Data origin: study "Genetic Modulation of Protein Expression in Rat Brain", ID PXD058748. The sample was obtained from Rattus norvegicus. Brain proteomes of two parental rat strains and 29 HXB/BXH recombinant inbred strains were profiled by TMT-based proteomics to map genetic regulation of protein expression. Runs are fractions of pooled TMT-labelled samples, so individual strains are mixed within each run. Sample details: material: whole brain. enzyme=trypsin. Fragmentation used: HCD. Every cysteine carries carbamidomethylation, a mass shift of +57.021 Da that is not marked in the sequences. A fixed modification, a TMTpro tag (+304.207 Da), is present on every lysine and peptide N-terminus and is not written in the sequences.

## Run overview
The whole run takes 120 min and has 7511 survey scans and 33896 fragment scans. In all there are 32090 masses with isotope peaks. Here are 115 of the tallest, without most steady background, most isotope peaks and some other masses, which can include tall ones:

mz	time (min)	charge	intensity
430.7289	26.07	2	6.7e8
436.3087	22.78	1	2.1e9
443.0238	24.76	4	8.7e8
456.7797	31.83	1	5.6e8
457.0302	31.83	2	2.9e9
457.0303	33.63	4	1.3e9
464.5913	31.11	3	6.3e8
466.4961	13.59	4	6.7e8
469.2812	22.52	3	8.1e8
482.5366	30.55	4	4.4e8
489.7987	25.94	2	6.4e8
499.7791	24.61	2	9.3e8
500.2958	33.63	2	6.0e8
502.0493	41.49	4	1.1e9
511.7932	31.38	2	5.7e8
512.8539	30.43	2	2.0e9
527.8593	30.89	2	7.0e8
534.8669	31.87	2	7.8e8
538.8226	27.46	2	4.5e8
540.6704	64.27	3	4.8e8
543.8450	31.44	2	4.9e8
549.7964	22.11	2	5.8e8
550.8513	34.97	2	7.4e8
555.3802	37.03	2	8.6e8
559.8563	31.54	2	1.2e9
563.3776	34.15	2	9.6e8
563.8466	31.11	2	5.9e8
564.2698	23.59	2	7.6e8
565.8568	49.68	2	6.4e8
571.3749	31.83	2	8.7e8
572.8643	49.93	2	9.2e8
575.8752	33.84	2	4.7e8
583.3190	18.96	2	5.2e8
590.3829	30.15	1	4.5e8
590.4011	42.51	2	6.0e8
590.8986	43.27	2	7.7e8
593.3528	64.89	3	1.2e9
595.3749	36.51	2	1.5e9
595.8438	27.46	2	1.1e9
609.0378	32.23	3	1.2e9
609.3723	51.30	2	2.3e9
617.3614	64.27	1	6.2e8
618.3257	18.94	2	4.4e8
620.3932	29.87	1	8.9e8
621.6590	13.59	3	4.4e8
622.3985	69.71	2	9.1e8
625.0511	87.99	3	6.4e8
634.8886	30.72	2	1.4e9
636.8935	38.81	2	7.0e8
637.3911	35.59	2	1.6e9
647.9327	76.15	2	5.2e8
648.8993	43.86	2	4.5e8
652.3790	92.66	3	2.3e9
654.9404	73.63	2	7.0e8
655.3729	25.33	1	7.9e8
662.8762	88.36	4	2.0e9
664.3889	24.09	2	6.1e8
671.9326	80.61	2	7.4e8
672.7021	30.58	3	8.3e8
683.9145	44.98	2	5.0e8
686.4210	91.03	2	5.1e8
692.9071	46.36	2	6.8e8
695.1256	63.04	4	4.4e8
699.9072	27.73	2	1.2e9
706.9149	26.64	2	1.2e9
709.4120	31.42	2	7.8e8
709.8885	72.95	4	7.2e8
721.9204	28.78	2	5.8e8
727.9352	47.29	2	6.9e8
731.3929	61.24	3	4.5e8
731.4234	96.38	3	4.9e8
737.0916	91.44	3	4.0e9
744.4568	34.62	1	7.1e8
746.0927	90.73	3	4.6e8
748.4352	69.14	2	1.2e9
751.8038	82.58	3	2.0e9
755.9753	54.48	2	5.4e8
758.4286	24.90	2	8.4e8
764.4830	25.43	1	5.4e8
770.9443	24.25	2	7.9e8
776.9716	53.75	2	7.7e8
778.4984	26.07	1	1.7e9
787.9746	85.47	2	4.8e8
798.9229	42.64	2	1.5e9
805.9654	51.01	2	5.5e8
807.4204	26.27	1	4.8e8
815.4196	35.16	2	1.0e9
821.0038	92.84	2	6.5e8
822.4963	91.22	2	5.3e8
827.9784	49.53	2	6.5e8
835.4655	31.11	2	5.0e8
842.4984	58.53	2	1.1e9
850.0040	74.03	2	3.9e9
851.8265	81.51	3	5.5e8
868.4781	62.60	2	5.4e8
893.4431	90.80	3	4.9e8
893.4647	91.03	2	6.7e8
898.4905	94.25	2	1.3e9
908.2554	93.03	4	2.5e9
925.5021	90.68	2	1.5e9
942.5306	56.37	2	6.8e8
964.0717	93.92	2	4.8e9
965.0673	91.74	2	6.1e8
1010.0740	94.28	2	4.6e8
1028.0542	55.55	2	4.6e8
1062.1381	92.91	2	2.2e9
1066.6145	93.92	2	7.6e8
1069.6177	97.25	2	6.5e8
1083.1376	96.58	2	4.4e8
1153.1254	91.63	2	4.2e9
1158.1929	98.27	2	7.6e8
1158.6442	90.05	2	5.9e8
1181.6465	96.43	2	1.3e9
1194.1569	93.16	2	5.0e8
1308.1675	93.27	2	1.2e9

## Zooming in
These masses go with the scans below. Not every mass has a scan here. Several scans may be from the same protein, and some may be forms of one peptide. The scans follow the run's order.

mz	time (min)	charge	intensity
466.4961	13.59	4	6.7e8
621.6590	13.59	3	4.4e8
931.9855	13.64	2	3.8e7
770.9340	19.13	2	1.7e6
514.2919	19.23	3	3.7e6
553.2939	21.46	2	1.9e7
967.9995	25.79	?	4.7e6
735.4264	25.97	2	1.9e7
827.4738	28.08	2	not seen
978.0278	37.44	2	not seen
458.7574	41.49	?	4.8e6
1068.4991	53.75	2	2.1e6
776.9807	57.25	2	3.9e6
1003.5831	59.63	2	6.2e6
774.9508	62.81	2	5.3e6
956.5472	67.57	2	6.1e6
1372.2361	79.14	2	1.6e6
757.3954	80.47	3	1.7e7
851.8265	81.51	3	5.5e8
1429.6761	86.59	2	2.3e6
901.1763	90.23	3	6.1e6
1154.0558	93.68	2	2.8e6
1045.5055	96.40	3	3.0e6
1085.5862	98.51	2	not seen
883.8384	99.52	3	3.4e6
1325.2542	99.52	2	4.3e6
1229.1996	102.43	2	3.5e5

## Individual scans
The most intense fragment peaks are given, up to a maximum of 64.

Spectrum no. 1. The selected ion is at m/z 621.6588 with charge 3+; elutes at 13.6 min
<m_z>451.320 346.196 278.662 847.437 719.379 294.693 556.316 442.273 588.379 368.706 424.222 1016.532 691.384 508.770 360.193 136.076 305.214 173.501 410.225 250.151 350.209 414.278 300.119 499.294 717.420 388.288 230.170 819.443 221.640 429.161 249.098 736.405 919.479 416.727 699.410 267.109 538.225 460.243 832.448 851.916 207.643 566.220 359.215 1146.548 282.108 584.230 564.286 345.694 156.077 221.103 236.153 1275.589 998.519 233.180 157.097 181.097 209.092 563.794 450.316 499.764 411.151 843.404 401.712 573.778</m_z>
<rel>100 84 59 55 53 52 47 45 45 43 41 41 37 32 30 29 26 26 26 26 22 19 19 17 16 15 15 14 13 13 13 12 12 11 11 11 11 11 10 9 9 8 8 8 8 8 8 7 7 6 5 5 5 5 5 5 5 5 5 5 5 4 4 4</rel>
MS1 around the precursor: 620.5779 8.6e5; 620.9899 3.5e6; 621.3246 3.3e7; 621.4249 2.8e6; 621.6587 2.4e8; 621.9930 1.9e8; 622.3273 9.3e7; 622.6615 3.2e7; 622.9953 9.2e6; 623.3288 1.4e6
What it could be:
* HGGYQPSDEHK	near certain, 99%
Identified fragments:
y1: 451.32
b3 2+: 278.66
b5: 847.44
b4: 719.38
y2 2+: 294.69
b3: 556.32
b1: 442.27
y2: 588.38
b5 2+: 424.22
y6: 1016.53
a4: 691.38
y6 2+: 508.77
b4 2+: 360.19
Y immonium: 136.08
intact tag: 305.21
b2 2+: 250.15
y3-H2O 2+: 350.21
a1: 414.28
int(PSD): 300.12
b2: 499.29
y3: 717.42
a5: 819.44
b1 2+: 221.64
int(PSDE): 429.16
int(EH-H2O): 249.10
y5: 919.48
y4 2+: 416.73
y3-H2O: 699.41
int(EH): 267.11
y5 2+: 460.24
y4: 832.45
int(PSDEH): 566.22
y3 2+: 359.22
b8: 1146.55
int(PSD-H2O): 282.11
y7-NH3 2+: 564.29
b9: 1275.59
y6-H2O: 998.52
y7-H2O 2+: 563.79
y6-H2O 2+: 499.76
b8 2+: 573.78

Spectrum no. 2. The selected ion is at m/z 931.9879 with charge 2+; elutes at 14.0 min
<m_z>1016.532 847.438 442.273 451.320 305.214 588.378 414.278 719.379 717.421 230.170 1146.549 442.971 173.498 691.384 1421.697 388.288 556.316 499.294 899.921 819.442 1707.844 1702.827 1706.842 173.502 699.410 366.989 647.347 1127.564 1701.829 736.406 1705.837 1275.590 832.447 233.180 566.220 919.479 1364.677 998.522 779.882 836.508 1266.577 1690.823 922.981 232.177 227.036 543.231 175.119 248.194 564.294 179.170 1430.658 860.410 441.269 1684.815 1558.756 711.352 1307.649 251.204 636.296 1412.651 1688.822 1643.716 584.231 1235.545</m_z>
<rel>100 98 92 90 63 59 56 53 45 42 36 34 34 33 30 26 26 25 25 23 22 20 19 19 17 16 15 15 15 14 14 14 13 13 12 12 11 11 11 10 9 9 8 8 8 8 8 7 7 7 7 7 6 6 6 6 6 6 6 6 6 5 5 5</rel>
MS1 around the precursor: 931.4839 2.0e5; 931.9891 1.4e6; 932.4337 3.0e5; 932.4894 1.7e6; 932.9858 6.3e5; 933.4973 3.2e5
Same neutral mass as scan 1, at another charge and at about the same time. Shared peaks include scan 1's b8, b9, y1, y2, y3, y4, y5 and y6.
What it could be:
* HGGYQPSDEHK	near certain, 99%
Identified fragments:
y6: 1016.53
b5: 847.44
b1: 442.27
y1: 451.32
intact tag: 305.21
y2: 588.38
a1: 414.28
b4: 719.38
y3: 717.42
b8: 1146.55
a4: 691.38
y10: 1421.70
b3: 556.32
b2: 499.29
a5: 819.44
y3-H2O: 699.41
y7-NH3: 1127.56
b9: 1275.59
y4: 832.45
int(PSDEH): 566.22
y5: 919.48
y9: 1364.68
y6-H2O: 998.52
prec-H2O 2+: 922.98
y10 2+: 711.35
y8: 1307.65
b10: 1412.65

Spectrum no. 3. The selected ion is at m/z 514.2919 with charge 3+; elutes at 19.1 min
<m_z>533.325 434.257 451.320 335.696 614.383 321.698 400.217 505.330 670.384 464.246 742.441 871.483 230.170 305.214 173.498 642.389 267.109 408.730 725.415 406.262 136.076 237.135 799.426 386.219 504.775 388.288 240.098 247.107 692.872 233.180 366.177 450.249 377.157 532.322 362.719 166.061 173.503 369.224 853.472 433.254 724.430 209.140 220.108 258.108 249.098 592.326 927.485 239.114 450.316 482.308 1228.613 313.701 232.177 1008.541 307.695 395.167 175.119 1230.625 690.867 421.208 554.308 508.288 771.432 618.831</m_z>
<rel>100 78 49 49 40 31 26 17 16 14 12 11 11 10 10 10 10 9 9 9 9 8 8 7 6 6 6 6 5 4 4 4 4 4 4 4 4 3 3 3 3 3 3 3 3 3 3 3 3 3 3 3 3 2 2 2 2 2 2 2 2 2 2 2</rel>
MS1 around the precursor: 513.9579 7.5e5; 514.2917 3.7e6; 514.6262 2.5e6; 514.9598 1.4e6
What it could be:
* EVHEQYK	near certain, 99%
Identified fragments:
b2: 533.33
b1: 434.26
y1: 451.32
b3 2+: 335.70
y2: 614.38
b4 2+: 400.22
a2: 505.33
b3: 670.38
b5 2+: 464.25
y3: 742.44
y4: 871.48
intact tag: 305.21
a3: 642.39
int(HE): 267.11
y3-NH3: 725.42
a1: 406.26
Y immonium: 136.08
int(VH): 237.14
b4: 799.43
y5 2+: 504.78
int(EQ-H2O): 240.10
int(VHE): 366.18
int(HEQ-H2O): 377.16
y4-H2O: 853.47
y3-H2O: 724.43
int(VH-CO): 209.14
int(EQ): 258.11
int(HE-H2O): 249.10
b5: 927.49
int(HE-CO): 239.11
y5: 1008.54
y2 2+: 307.70
int(HEQ): 395.17
y6 2+: 554.31
prec-H2O 3+: 508.29
a4: 771.43

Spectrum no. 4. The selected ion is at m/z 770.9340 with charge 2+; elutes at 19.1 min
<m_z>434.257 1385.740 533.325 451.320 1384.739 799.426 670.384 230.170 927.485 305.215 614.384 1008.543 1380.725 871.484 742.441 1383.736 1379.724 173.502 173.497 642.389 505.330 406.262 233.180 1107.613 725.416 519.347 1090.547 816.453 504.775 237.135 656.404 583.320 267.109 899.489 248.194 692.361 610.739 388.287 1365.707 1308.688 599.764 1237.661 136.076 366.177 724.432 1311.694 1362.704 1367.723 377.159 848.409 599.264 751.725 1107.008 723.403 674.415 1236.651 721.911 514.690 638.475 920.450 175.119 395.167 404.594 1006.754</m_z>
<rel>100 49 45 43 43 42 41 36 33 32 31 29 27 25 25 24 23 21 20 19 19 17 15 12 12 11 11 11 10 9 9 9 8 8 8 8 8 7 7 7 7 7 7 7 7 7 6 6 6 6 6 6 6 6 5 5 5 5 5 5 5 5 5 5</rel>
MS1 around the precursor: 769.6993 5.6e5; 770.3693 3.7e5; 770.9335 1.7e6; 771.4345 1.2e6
Same neutral mass as scan 3, at another charge and at about the same time. The peaks in common include that scan's b4, b5, y1, y2, y3, y4, y5 and y5 2+.
What it could be:
* EVHEQYK	near certain, 99%
Identified fragments:
b1: 434.26
b2: 533.33
y1: 451.32
b4: 799.43
b3: 670.38
b5: 927.49
intact tag: 305.22
y2: 614.38
y5: 1008.54
y4: 871.48
y3: 742.44
a3: 642.39
a2: 505.33
a1: 406.26
y6: 1107.61
y3-NH3: 725.42
b6: 1090.55
y5 2+: 504.78
int(VH): 237.14
int(HE): 267.11
a5: 899.49
Y immonium: 136.08
int(VHE): 366.18
y3-H2O: 724.43
int(HEQ-H2O): 377.16
int(HEQ): 395.17

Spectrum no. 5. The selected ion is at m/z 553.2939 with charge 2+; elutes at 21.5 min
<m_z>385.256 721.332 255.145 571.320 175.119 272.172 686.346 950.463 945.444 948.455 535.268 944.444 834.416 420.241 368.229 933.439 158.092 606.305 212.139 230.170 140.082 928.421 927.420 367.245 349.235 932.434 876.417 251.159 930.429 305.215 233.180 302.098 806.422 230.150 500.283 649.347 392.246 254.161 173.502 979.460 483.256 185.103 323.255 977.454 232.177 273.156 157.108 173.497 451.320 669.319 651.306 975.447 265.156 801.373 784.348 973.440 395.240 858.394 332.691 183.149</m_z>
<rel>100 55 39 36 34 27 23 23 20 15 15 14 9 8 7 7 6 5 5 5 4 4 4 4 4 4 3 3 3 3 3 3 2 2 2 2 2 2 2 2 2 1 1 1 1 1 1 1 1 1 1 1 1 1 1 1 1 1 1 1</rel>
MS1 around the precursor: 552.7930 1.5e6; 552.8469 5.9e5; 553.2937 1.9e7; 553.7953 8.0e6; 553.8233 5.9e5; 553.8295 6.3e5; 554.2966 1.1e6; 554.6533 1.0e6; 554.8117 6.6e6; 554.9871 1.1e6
What it could be:
* DDADLPR	near certain, 99%
Identified fragments:
y3: 385.26
b4: 721.33
y2-NH3: 255.15
y5: 571.32
y1: 175.12
y2: 272.17
y6: 686.35
b2: 535.27
b5: 834.42
b1: 420.24
y3-NH3: 368.23
y1-NH3: 158.09
b3: 606.31
y3-H2O: 367.25
intact tag: 305.22
int(DAD): 302.10
a5: 806.42
y4: 500.28
a1: 392.25
y2-H2O: 254.16
y4-NH3: 483.26
y1-H2O: 157.11
y6-NH3: 669.32

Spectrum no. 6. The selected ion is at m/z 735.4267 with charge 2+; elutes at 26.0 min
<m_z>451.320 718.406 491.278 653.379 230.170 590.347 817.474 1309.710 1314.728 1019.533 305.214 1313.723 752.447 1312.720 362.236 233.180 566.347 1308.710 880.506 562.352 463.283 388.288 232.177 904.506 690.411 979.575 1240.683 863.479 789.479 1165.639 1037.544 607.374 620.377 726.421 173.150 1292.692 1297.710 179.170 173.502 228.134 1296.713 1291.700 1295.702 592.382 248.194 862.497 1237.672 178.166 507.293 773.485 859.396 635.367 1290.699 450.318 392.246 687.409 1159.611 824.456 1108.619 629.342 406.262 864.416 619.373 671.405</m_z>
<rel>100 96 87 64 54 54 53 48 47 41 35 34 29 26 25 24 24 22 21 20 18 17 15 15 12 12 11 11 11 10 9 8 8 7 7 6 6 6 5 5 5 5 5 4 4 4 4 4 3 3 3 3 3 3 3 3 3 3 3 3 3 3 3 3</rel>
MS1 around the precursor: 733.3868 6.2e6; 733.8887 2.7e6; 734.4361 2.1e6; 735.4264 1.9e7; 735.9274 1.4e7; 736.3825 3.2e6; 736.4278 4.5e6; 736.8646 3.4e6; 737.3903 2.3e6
What it could be:
* GEVQVSDK	near certain, 99%
Identified fragments:
y1: 451.32
b4: 718.41
b2: 491.28
y3: 653.38
b3: 590.35
b5: 817.47
b7: 1019.53
intact tag: 305.21
y4: 752.45
b1: 362.24
y2: 566.35
y5: 880.51
a3: 562.35
a2: 463.28
b6: 904.51
a4: 690.41
y6: 979.58
y5-NH3: 863.48
a5: 789.48
prec-H2O 2+: 726.42
int(VQ): 228.13
y5-H2O: 862.50
y3-H2O: 635.37
y7: 1108.62

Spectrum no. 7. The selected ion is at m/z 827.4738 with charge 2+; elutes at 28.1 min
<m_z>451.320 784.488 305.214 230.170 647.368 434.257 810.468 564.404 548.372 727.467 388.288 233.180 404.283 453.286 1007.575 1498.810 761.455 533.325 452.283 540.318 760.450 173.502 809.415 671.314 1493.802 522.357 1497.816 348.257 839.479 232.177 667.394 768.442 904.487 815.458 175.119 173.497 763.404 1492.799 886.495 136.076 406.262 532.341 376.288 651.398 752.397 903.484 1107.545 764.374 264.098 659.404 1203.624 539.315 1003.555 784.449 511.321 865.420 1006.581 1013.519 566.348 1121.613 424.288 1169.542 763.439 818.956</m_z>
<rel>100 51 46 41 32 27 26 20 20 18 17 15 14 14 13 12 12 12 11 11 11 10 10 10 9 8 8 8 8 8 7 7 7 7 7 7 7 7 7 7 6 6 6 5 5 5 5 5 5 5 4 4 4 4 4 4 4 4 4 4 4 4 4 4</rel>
What it could be:
* EVNPAATTDK	very likely, 90%
Identified fragments:
y1: 451.32
intact tag: 305.21
b3: 647.37
b1: 434.26
y7: 1007.58
b2: 533.33
y5: 839.48
y3: 667.39
y4: 768.44
b5: 815.46
b6: 886.50
a1: 406.26
b9: 1203.62
y2: 566.35
y8: 1121.61
prec-NH3 2+: 818.96

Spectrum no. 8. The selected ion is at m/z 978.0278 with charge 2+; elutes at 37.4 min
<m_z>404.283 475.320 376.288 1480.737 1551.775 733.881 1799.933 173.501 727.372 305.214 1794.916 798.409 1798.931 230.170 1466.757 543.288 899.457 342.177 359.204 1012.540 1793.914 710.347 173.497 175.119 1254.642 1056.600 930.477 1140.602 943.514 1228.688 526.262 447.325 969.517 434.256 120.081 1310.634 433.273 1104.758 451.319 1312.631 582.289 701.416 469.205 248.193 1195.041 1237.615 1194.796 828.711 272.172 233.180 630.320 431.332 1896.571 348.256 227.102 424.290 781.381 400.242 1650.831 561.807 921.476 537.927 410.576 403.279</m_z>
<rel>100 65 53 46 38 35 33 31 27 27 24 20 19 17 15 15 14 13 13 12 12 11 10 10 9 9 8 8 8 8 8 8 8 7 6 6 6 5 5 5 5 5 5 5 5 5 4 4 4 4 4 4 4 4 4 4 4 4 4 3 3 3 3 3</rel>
What it could be:
* VAPENQLTAPSPSPSR	near certain, 99%
Identified fragments:
b1: 404.28
b2: 475.32
a1: 376.29
y14: 1480.74
y15: 1551.78
y7: 727.37
intact tag: 305.21
y8: 798.41
y5: 543.29
y9: 899.46
y3-NH3: 342.18
y3: 359.20
y10: 1012.54
y7-NH3: 710.35
y1: 175.12
y12: 1254.64
b7: 1056.60
y11: 1140.60
b6: 943.51
b9: 1228.69
y5-NH3: 526.26
a2: 447.33
prec-NH3 2+: 969.52
int(PENQL): 582.29
b4: 701.42
int(PENQ): 469.21
y12-NH3: 1237.62
y6: 630.32
int(PE): 227.10
y8-NH3: 781.38

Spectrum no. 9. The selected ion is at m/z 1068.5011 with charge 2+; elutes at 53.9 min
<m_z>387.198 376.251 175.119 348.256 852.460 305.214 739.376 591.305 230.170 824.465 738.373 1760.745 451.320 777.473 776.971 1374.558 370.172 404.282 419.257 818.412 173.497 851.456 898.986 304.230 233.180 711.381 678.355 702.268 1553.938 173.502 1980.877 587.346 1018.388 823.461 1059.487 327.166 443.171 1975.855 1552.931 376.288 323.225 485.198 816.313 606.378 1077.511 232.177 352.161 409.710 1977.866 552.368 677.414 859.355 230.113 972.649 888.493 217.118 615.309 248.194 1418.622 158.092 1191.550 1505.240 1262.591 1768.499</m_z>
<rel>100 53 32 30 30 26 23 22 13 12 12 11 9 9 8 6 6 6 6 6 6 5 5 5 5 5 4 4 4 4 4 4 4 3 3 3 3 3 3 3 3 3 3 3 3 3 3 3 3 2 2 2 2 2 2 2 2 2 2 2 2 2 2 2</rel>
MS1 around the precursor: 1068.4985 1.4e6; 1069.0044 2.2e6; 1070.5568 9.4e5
What it could be:
* APGGACMQNAMQLDPDR	near certain, 99%
Identified fragments:
y3: 387.20
b1: 376.25
y1: 175.12
a1: 348.26
intact tag: 305.21
y16: 1760.75
y3-NH3: 370.17
b6: 818.41
b4: 587.35
y9: 1059.49
int(PGGAC): 443.17
y4-NH3: 485.20
b8: 1077.51
y5: 615.31
y1-NH3: 158.09
b9: 1191.55
b10: 1262.59

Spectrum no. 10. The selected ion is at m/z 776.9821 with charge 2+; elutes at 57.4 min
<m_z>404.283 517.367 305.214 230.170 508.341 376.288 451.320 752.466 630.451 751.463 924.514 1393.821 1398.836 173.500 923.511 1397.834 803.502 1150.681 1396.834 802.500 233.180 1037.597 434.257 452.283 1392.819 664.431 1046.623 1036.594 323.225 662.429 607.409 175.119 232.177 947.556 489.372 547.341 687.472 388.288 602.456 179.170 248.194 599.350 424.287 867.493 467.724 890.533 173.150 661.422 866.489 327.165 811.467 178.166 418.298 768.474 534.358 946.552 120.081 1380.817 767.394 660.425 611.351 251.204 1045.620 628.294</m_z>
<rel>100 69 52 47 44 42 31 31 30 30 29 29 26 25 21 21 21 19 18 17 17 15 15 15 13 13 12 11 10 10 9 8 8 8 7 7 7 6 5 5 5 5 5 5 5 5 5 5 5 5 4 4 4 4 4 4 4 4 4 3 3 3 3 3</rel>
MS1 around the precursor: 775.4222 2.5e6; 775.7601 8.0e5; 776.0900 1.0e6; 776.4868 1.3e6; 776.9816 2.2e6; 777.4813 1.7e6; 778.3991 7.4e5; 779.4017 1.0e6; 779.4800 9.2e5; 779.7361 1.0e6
What it could be:
* VLIGDSGVGK	near certain, 99%
Identified fragments:
b1: 404.28
b2: 517.37
intact tag: 305.21
y2: 508.34
a1: 376.29
y1: 451.32
b3: 630.45
y5: 751.46
y7: 923.51
b5: 802.50
y4: 664.43
y8: 1036.59
y3: 607.41
a2: 489.37
b4: 687.47
a3: 602.46
y6 isotope: 867.49
y6: 866.49
prec-NH3 2+: 768.47
b7: 946.55
b8: 1045.62

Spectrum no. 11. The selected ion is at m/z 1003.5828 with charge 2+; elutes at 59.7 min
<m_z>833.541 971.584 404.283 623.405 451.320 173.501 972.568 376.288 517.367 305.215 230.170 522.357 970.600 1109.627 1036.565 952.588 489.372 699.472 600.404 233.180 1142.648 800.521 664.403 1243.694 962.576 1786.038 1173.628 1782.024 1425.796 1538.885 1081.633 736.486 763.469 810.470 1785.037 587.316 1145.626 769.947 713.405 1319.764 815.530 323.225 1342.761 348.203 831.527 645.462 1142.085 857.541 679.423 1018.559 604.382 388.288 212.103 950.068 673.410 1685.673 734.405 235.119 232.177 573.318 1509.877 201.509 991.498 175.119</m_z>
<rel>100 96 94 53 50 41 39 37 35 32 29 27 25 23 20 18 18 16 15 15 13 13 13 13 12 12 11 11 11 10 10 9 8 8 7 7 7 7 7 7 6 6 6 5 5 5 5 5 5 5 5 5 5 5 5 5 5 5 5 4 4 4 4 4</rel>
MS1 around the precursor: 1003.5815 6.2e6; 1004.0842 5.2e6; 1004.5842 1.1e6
What it could be:
* VIM(ox)VTGDHPITAK	near certain, 99%
Identified fragments:
y5: 833.54
prec-CH4SO 2+: 971.58
b1: 404.28
y3: 623.41
y1: 451.32
b7-CH4SO: 972.57
a1: 376.29
b2: 517.37
intact tag: 305.22
y2: 522.36
y6: 970.60
b8-CH4SO: 1109.63
b7: 1036.57
y6-H2O: 952.59
a2: 489.37
b4-CH4SO: 699.47
b3-CH4SO: 600.40
y8: 1142.65
b5-CH4SO: 800.52
b3: 664.40
y9: 1243.69
b8: 1173.63
y11-CH4SO: 1425.80
y12-CH4SO: 1538.89
y4: 736.49
b4: 763.47
b8 2+: 587.32
a8: 1145.63
b10-CH4SO: 1319.76
y5-H2O: 815.53
y10: 1342.76
int(HPI): 348.20
b6-CH4SO: 857.54
b7-H2O: 1018.56
int(HP): 235.12

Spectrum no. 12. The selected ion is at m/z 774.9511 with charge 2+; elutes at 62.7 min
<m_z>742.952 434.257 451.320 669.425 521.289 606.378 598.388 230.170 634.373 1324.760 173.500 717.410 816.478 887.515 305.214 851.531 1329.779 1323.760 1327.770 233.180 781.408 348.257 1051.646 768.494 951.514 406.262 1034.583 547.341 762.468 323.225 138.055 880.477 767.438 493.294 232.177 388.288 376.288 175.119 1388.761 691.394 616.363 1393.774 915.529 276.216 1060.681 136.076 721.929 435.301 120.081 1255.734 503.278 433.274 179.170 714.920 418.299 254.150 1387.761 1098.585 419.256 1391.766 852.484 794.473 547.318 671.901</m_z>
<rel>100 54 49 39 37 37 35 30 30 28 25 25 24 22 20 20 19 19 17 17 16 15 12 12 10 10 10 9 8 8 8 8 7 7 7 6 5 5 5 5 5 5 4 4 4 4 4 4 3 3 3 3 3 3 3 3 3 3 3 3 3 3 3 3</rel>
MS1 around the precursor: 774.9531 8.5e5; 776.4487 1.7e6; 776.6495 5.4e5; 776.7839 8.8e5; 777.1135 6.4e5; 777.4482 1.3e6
What it could be:
* ESIM(ox)VAFK	near certain, 99%
Identified fragments:
prec-CH4SO 2+: 742.95
b1: 434.26
y1: 451.32
y3: 669.43
b2: 521.29
a3: 606.38
y2: 598.39
b3: 634.37
b4-CH4SO: 717.41
b5-CH4SO: 816.48
b6-CH4SO: 887.52
intact tag: 305.21
y5-CH4SO: 851.53
b4: 781.41
y7-CH4SO: 1051.65
y4: 768.49
b6: 951.51
a1: 406.26
b7-CH4SO: 1034.58
b5: 880.48
a2: 493.29
b3-H2O: 616.36
y5: 915.53
F immonium: 120.08
b2-H2O: 503.28
b7: 1098.59
a5: 852.48

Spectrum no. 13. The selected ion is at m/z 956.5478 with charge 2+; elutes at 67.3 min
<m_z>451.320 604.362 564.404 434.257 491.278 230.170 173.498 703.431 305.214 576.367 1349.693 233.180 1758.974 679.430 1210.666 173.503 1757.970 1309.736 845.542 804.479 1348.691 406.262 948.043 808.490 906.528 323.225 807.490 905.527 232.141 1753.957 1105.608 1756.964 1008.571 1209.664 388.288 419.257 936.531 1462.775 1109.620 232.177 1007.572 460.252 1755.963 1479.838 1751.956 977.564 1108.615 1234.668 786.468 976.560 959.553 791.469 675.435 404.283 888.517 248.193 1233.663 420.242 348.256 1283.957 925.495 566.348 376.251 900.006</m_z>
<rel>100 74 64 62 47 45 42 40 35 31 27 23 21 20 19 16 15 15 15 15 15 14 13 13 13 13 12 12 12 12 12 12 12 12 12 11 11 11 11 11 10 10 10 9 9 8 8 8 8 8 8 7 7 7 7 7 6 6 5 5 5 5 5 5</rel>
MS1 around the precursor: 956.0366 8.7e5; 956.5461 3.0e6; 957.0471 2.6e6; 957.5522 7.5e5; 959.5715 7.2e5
What it could be:
* EGIVTTAEQDIK	near certain, 99%
Identified fragments:
y1: 451.32
b3: 604.36
y2: 564.40
b1: 434.26
b2: 491.28
b4: 703.43
intact tag: 305.21
a3: 576.37
y3: 679.43
b5: 804.48
b10: 1348.69
a1: 406.26
b6 isotope: 906.53
y4: 807.49
b6: 905.53
b8: 1105.61
y6 isotope: 1008.57
y8: 1209.66
y5: 936.53
y7 isotope: 1109.62
y6: 1007.57
b7 isotope: 977.56
y7: 1108.62
b9 isotope: 1234.67
b5-H2O: 786.47
b7: 976.56
a4: 675.44
b9: 1233.66

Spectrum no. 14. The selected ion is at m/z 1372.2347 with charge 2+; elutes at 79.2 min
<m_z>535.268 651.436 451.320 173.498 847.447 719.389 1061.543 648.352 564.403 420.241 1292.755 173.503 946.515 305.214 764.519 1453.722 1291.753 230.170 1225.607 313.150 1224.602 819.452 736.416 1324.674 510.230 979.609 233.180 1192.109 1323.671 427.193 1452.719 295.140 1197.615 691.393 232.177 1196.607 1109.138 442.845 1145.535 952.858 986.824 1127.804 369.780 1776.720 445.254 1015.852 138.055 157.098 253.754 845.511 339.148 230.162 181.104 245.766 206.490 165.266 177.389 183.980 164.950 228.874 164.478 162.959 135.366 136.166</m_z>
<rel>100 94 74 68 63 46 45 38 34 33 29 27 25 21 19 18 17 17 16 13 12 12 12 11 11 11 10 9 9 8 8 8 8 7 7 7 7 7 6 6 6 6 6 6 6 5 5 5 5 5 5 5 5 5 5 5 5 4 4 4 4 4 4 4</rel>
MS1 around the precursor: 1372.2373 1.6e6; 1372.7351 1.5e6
What it could be:
* DDIAQVDYVEPSQNTISLK	near certain, 99%
Identified fragments:
b2: 535.27
y3: 651.44
y1: 451.32
b5: 847.45
b4: 719.39
b7: 1061.54
b3: 648.35
y2: 564.40
b1: 420.24
b6: 946.52
intact tag: 305.21
y4: 764.52
y9: 1291.75
b8 isotope: 1225.61
int(PSQ): 313.15
b8: 1224.60
a5: 819.45
b9 isotope: 1324.67
y6: 979.61
b9: 1323.67
int(PSQN): 427.19
b10: 1452.72
int(PSQ-H2O): 295.14
a8 isotope: 1197.62
a4: 691.39
a8: 1196.61

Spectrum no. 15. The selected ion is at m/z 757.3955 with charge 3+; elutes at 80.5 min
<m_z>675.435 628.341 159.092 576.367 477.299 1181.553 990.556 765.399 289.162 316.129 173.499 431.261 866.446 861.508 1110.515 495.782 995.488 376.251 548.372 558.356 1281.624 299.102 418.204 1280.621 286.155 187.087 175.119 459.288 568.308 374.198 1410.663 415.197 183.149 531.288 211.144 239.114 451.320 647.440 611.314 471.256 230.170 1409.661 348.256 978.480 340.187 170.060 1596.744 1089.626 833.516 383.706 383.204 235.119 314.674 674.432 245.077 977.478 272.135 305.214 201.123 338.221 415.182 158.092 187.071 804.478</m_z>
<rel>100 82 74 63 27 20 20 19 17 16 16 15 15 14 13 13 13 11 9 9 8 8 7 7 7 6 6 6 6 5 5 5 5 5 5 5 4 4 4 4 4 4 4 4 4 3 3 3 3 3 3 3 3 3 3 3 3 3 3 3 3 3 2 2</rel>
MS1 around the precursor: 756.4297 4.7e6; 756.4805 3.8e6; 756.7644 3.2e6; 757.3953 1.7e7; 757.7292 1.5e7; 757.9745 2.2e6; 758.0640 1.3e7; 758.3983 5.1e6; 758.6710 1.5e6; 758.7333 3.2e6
What it could be:
* ATVVWEVADETHPLEGGR	near certain, 99%
Identified fragments:
b4: 675.44
y6: 628.34
W immonium: 159.09
b3: 576.37
b2: 477.30
y11: 1181.55
b6: 990.56
y7: 765.40
y3: 289.16
int(WE): 316.13
y8: 866.45
b5: 861.51
y10: 1110.52
y9: 995.49
b1: 376.25
a3: 548.37
b3-H2O: 558.36
y12 isotope: 1281.62
y4: 418.20
y12: 1280.62
int(VW): 286.16
y1: 175.12
b2-H2O: 459.29
y7-H2O 2+: 374.20
y13 isotope: 1410.66
int(VWE): 415.20
int(PL-CO): 183.15
y5: 531.29
int(PL): 211.14
int(TH): 239.11
a4: 647.44
y6-NH3: 611.31
y13: 1409.66
a1: 348.26
y9-H2O isotope: 978.48
int(PLE): 340.19
b7: 1089.63
a5: 833.52
y7 2+: 383.20
int(HP): 235.12
y6 2+: 314.67
int(DE): 245.08
y9-H2O: 977.48
y3-NH3: 272.14
intact tag: 305.21
int(TV): 201.12
int(EVAD): 415.18
y1-NH3: 158.09
int(AD): 187.07

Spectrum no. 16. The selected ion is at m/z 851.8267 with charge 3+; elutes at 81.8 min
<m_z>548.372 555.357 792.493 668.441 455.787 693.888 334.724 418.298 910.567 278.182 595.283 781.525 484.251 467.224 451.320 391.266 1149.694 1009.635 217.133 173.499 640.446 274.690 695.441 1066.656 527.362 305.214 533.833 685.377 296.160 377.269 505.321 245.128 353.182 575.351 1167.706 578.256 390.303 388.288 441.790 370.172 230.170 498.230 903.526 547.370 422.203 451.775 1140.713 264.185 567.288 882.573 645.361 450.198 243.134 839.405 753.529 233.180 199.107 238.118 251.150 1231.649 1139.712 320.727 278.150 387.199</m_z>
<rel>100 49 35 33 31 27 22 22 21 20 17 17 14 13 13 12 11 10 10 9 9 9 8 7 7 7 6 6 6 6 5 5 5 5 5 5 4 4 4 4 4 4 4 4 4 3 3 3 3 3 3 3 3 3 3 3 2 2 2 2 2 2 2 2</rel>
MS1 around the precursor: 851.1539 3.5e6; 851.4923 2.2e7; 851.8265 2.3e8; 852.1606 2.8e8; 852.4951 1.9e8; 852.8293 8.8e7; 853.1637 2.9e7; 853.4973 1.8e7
What it could be:
* LHIIEVGTPPTGNQPFPK	near certain, 99%
Identified fragments:
y2: 548.37
b2: 555.36
y4: 792.49
b3: 668.44
b5 2+: 455.79
y10 2+: 693.89
b3 2+: 334.72
b1: 418.30
b5: 910.57
b2 2+: 278.18
int(PPTGNQ): 595.28
b4: 781.53
int(PPTGN): 467.22
y1: 451.32
b4 2+: 391.27
b8-H2O: 1149.69
b6: 1009.64
int(PF-CO): 217.13
a3: 640.45
y2 2+: 274.69
y3: 695.44
b7: 1066.66
a2: 527.36
intact tag: 305.21
b7 2+: 533.83
y10-NH3 2+: 685.38
int(TPP): 296.16
b6 2+: 505.32
int(PF): 245.13
int(GTPP): 353.18
b8-H2O 2+: 575.35
b8: 1167.71
a1: 390.30
int(PTGN): 370.17
int(PTGNQ): 498.23
y5-NH3: 903.53
a8 isotope: 1140.71
a5: 882.57
y9 2+: 645.36
int(IE): 243.13
a4: 753.53
int(TP): 199.11
int(HI): 251.15
a8: 1139.71
int(TPP-H2O): 278.15

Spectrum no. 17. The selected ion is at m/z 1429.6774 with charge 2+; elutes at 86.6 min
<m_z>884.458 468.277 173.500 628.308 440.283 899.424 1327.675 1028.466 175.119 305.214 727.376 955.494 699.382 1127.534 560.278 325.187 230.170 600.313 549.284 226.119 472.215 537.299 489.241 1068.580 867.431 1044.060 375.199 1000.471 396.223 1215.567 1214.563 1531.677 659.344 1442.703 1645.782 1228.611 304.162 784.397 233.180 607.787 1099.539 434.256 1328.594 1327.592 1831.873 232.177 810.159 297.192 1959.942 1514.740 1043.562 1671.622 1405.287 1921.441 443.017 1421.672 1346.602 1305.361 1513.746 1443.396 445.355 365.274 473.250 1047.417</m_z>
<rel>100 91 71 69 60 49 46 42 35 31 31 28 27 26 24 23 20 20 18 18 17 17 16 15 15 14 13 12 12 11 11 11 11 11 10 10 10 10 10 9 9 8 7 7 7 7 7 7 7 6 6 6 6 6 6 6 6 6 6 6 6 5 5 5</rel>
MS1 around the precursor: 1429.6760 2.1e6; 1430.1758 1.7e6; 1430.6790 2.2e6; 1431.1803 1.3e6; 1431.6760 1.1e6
What it could be:
* YCVGDEVSMADVCLAPQVANAER	near certain, 99%
Identified fragments:
y8: 884.46
b1: 468.28
b2: 628.31
a1: 440.28
b5: 899.42
y12: 1327.68
b6: 1028.47
y1: 175.12
intact tag: 305.21
b3: 727.38
y9: 955.49
a3: 699.38
b7: 1127.53
y5: 560.28
int(PQV): 325.19
a2: 600.31
int(PQ): 226.12
y4-NH3: 472.22
y4: 489.24
y10: 1068.58
y8-NH3: 867.43
y3: 375.20
a6: 1000.47
int(APQV): 396.22
b8 isotope: 1215.57
b8: 1214.56
b11: 1531.68
y6: 659.34
y13: 1442.70
y11: 1228.61
y2: 304.16
b4: 784.40
a7: 1099.54
b9-H2O isotope: 1328.59
b9-H2O: 1327.59
y14 isotope: 1514.74
y14: 1513.75

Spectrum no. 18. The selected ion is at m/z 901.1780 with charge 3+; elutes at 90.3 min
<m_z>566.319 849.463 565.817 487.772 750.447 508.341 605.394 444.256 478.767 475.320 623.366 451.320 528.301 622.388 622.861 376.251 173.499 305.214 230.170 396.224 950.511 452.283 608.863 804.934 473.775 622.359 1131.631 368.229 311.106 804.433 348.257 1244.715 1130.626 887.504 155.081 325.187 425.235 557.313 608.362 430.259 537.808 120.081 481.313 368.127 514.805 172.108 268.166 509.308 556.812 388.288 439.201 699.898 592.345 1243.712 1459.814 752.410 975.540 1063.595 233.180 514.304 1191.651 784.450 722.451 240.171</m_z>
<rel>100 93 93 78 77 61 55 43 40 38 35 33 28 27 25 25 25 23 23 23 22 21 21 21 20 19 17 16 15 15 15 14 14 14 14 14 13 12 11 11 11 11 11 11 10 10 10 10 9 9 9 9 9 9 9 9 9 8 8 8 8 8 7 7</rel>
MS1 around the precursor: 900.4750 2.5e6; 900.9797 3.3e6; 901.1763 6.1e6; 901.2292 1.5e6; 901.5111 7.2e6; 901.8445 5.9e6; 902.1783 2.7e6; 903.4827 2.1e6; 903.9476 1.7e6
What it could be:
* AVFQHSVGLPGLGALTPEDGK	near certain, 99%
Identified fragments:
b8 2+ isotope: 566.32
y5: 849.46
b8 2+: 565.82
b6 2+: 487.77
b4: 750.45
y2: 508.34
b5 2+: 444.26
b6-H2O 2+: 478.77
b2: 475.32
y3: 623.37
y1: 451.32
b7-H2O 2+: 528.30
b3: 622.39
b9 2+ isotope: 622.86
b1: 376.25
intact tag: 305.21
int(PGLGA): 396.22
y6: 950.51
b9 2+: 622.36
b8 isotope: 1131.63
a1: 348.26
b8: 1130.63
b5: 887.50
int(PG): 155.08
int(GLPG): 325.19
y5 2+: 425.24
b8-H2O 2+ isotope: 557.31
F immonium: 120.08
int(GLP): 268.17
int(PGLGAL): 509.31
b8-H2O 2+: 556.81
b9: 1243.71
y4: 752.41
y7: 1063.60
y9: 1191.65
b13 2+: 784.45
a4: 722.45

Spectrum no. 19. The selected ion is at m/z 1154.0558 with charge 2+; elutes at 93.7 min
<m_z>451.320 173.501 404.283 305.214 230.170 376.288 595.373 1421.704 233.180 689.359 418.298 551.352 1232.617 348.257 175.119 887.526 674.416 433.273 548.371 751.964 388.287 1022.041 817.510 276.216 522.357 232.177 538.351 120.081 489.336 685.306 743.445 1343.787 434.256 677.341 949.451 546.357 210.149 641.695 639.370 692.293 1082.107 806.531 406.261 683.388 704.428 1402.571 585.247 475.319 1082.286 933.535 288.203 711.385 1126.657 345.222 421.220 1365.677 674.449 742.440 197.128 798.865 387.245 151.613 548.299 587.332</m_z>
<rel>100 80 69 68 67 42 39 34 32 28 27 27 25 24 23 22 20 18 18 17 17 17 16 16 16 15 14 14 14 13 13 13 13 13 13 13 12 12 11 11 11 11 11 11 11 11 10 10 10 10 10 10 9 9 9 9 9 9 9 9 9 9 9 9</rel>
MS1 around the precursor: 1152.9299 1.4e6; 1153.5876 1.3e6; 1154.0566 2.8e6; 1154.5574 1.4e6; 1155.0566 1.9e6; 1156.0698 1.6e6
What it could be:
* VFCCAFEESMFGSK	very likely, 85%
Identified fragments:
y1: 451.32
b1: 404.28
intact tag: 305.21
a1: 376.29
y3: 595.37
b2: 551.35
y2: 538.35
F immonium: 120.08
a3: 683.39
b3: 711.39
y9: 1365.68
y4: 742.44
y11 2+: 798.87

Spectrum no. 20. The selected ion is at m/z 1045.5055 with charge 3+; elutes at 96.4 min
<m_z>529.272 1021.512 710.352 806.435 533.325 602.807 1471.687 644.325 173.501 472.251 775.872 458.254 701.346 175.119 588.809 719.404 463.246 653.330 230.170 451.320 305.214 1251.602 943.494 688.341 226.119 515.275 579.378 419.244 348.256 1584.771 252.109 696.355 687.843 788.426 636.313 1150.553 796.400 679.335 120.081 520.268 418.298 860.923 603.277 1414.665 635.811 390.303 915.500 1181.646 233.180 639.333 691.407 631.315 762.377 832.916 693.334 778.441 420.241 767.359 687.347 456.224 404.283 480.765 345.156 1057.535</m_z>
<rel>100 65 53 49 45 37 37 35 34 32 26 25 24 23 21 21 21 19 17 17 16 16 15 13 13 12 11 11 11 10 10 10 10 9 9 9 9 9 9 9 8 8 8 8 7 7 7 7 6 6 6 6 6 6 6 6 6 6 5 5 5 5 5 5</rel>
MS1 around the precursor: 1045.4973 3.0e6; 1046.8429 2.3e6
What it could be:
* LDWSHNFTNMLGYTEPQFTELMR	near certain, 99%
Identified fragments:
b6 2+: 529.27
y8: 1021.51
b9 2+: 710.35
b4: 806.44
b2: 533.33
b7 2+: 602.81
y12: 1471.69
b8-H2O 2+: 644.33
b5 2+: 472.25
b10 2+: 775.87
b9-H2O 2+: 701.35
y1: 175.12
b3: 719.40
b5-H2O 2+: 463.25
b8 2+: 653.33
intact tag: 305.21
y10: 1251.60
b5: 943.49
int(PQ): 226.12
y3: 419.24
y13: 1584.77
int(HN): 252.11
b4-H2O: 788.43
y9: 1150.55
y6: 796.40
F immonium: 120.08
b6-H2O 2+: 520.27
b1: 418.30
b12 2+: 860.92
int(PQFTE): 603.28
y11: 1414.67
a1: 390.30
a5: 915.50
a3: 691.41
a4: 778.44
b10-NH3 2+: 767.36
b6: 1057.54

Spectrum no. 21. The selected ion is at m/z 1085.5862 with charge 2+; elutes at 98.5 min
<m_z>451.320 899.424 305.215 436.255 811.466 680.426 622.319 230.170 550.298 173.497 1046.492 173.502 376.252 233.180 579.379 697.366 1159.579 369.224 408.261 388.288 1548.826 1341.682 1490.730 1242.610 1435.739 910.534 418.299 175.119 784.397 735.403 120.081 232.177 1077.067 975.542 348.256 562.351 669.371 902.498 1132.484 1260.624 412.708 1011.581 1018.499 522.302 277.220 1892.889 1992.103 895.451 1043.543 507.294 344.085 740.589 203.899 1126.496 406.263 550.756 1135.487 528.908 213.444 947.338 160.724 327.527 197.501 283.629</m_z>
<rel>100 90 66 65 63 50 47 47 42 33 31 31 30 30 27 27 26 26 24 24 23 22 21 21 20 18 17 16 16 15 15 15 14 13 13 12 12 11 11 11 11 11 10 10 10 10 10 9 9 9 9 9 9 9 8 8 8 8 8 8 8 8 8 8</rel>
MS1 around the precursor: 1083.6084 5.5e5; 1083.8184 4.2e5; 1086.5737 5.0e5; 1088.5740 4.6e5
What it could be:
* MNFSDFLTVMTQK	very likely, 90%
Identified fragments:
y1: 451.32
b5: 899.42
intact tag: 305.22
b1: 436.26
y4: 811.47
y3: 680.43
b2: 550.30
b6: 1046.49
y2: 579.38
b3: 697.37
b7: 1159.58
a1: 408.26
b9-H2O: 1341.68
b10: 1490.73
b8-H2O: 1242.61
y5: 910.53
b4: 784.40
F immonium: 120.08
prec-NH3 2+: 1077.07
y2-NH3: 562.35
a3: 669.37
b8: 1260.62
y6: 1011.58
a6: 1018.50
a2: 522.30

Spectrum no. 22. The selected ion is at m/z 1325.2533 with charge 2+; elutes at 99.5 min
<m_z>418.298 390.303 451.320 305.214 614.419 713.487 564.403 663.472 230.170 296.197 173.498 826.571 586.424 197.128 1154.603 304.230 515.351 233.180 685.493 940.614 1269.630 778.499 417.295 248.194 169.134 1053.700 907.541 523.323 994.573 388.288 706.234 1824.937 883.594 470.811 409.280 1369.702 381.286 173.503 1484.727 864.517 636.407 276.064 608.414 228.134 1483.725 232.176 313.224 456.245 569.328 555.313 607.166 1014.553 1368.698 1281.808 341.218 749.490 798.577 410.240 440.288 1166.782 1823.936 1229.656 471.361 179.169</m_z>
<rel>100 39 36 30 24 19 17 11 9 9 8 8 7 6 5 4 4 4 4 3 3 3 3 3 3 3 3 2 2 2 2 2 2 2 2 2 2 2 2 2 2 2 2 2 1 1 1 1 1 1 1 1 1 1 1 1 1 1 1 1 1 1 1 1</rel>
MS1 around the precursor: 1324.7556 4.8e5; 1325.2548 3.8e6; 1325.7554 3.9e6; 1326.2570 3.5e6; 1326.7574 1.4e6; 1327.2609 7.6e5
What it could be:
* LPVVIGGLLDVDCSEDVIK	near certain, 99%
Identified fragments:
b1: 418.30
a1: 390.30
y1: 451.32
intact tag: 305.21
b3: 614.42
b4: 713.49
y2: 564.40
y3: 663.47
int(PVV): 296.20
b5: 826.57
a3: 586.42
int(PV): 197.13
y7: 1154.60
b2: 515.35
a4: 685.49
b7: 940.61
y8: 1269.63
y4: 778.50
int(PV-CO): 169.13
b8: 1053.70
y5: 907.54
int(PVVIGG): 523.32
y6: 994.57
y14 isotope: 1824.94
b6: 883.59
int(PVVI): 409.28
y9 isotope: 1369.70
y10 isotope: 1484.73
int(DC): 276.06
int(IGG): 228.13
y10: 1483.73
y9: 1368.70
b10: 1281.81
int(IGGL): 341.22
a5: 798.58
b9: 1166.78
y14: 1823.94

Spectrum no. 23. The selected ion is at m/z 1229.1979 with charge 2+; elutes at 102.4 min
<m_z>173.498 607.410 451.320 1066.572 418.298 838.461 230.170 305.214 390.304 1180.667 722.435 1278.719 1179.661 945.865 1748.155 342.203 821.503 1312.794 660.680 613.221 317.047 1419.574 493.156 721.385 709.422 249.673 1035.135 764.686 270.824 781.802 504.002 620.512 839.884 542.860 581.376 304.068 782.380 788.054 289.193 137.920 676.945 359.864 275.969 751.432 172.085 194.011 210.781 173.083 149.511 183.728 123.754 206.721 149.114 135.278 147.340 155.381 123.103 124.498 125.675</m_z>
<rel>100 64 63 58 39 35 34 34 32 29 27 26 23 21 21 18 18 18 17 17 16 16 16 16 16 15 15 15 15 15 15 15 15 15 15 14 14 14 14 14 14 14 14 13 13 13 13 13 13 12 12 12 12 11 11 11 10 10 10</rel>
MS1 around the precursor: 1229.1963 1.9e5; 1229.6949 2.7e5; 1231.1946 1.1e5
What it could be:
* LGFSEVELVQMVVDGVK	near certain, 99%
Identified fragments:
y3: 607.41
y1: 451.32
b7: 1066.57
b1: 418.30
b5: 838.46
intact tag: 305.21
a1: 390.30
b8 isotope: 1180.67
y4: 722.44
b9: 1278.72
b8: 1179.66
int(VEL): 342.20
y5: 821.50
b4: 709.42

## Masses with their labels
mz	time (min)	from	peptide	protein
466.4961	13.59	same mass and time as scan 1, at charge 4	HGGYQPSDEHK	Ckb
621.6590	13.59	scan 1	HGGYQPSDEHK	Ckb
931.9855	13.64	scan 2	HGGYQPSDEHK	Ckb
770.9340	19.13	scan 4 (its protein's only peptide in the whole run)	EVHEQYK	Ro60 (rests on one peptide)
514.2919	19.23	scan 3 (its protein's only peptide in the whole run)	EVHEQYK	Ro60 (rests on one peptide)
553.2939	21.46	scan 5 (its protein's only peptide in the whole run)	DDADLPR	Robo2 (rests on one peptide)
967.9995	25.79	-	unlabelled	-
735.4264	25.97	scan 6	GEVQVSDK	Sbds
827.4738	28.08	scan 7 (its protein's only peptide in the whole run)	EVNPAATTDK	Rassf5 (rests on one peptide)
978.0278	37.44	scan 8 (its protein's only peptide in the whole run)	VAPENQLTAPSPSPSR	Ahctf1 (rests on one peptide)
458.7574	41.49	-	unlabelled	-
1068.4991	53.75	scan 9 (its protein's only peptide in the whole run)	APGGACMQNAMQLDPDR	Adprh (rests on one peptide)
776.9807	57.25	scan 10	VLIGDSGVGK	Rab11a (or a close relative)
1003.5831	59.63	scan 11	VIM(ox)VTGDHPITAK	Atp1a2 (or a close relative)
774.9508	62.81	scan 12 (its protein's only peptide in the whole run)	ESIM(ox)VAFK	Aqp4 (rests on one peptide)
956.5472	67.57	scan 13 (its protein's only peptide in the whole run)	EGIVTTAEQDIK	Trap1 (rests on one peptide)
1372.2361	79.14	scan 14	DDIAQVDYVEPSQNTISLK	Supt5h
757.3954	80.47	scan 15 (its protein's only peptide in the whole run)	ATVVWEVADETHPLEGGR	Chl1 (rests on one peptide)
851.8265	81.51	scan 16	LHIIEVGTPPTGNQPFPK	Cltc
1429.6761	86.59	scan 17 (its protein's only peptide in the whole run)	YCVGDEVSMADVCLAPQVANAER	Gstz1 (rests on one peptide)
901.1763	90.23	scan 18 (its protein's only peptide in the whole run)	AVFQHSVGLPGLGALTPEDGK	Abhd1 (rests on one peptide)
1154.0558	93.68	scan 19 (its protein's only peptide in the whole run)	VFCCAFEESMFGSK	Gabbr2 (rests on one peptide)
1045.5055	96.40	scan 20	LDWSHNFTNMLGYTEPQFTELMR	a variant or close relative of Cs
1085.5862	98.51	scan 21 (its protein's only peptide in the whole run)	MNFSDFLTVMTQK	Cetn2 (rests on one peptide)
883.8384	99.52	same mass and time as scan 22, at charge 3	LPVVIGGLLDVDCSEDVIK	Cltc
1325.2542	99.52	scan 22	LPVVIGGLLDVDCSEDVIK	Cltc
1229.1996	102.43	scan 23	LGFSEVELVQMVVDGVK	Ckb

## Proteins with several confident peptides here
- Scans 1, 2 and 23: 2 peptides of Creatine kinase B-type (Ckb, P07335). These scans cover residues 97-107 and 342-358 of its 381 residues.
- Scans 16 and 22: 2 peptides of Clathrin heavy chain 1 (Cltc, P11442). These scans cover residues 228-245 and 812-830 of its 1675 residues.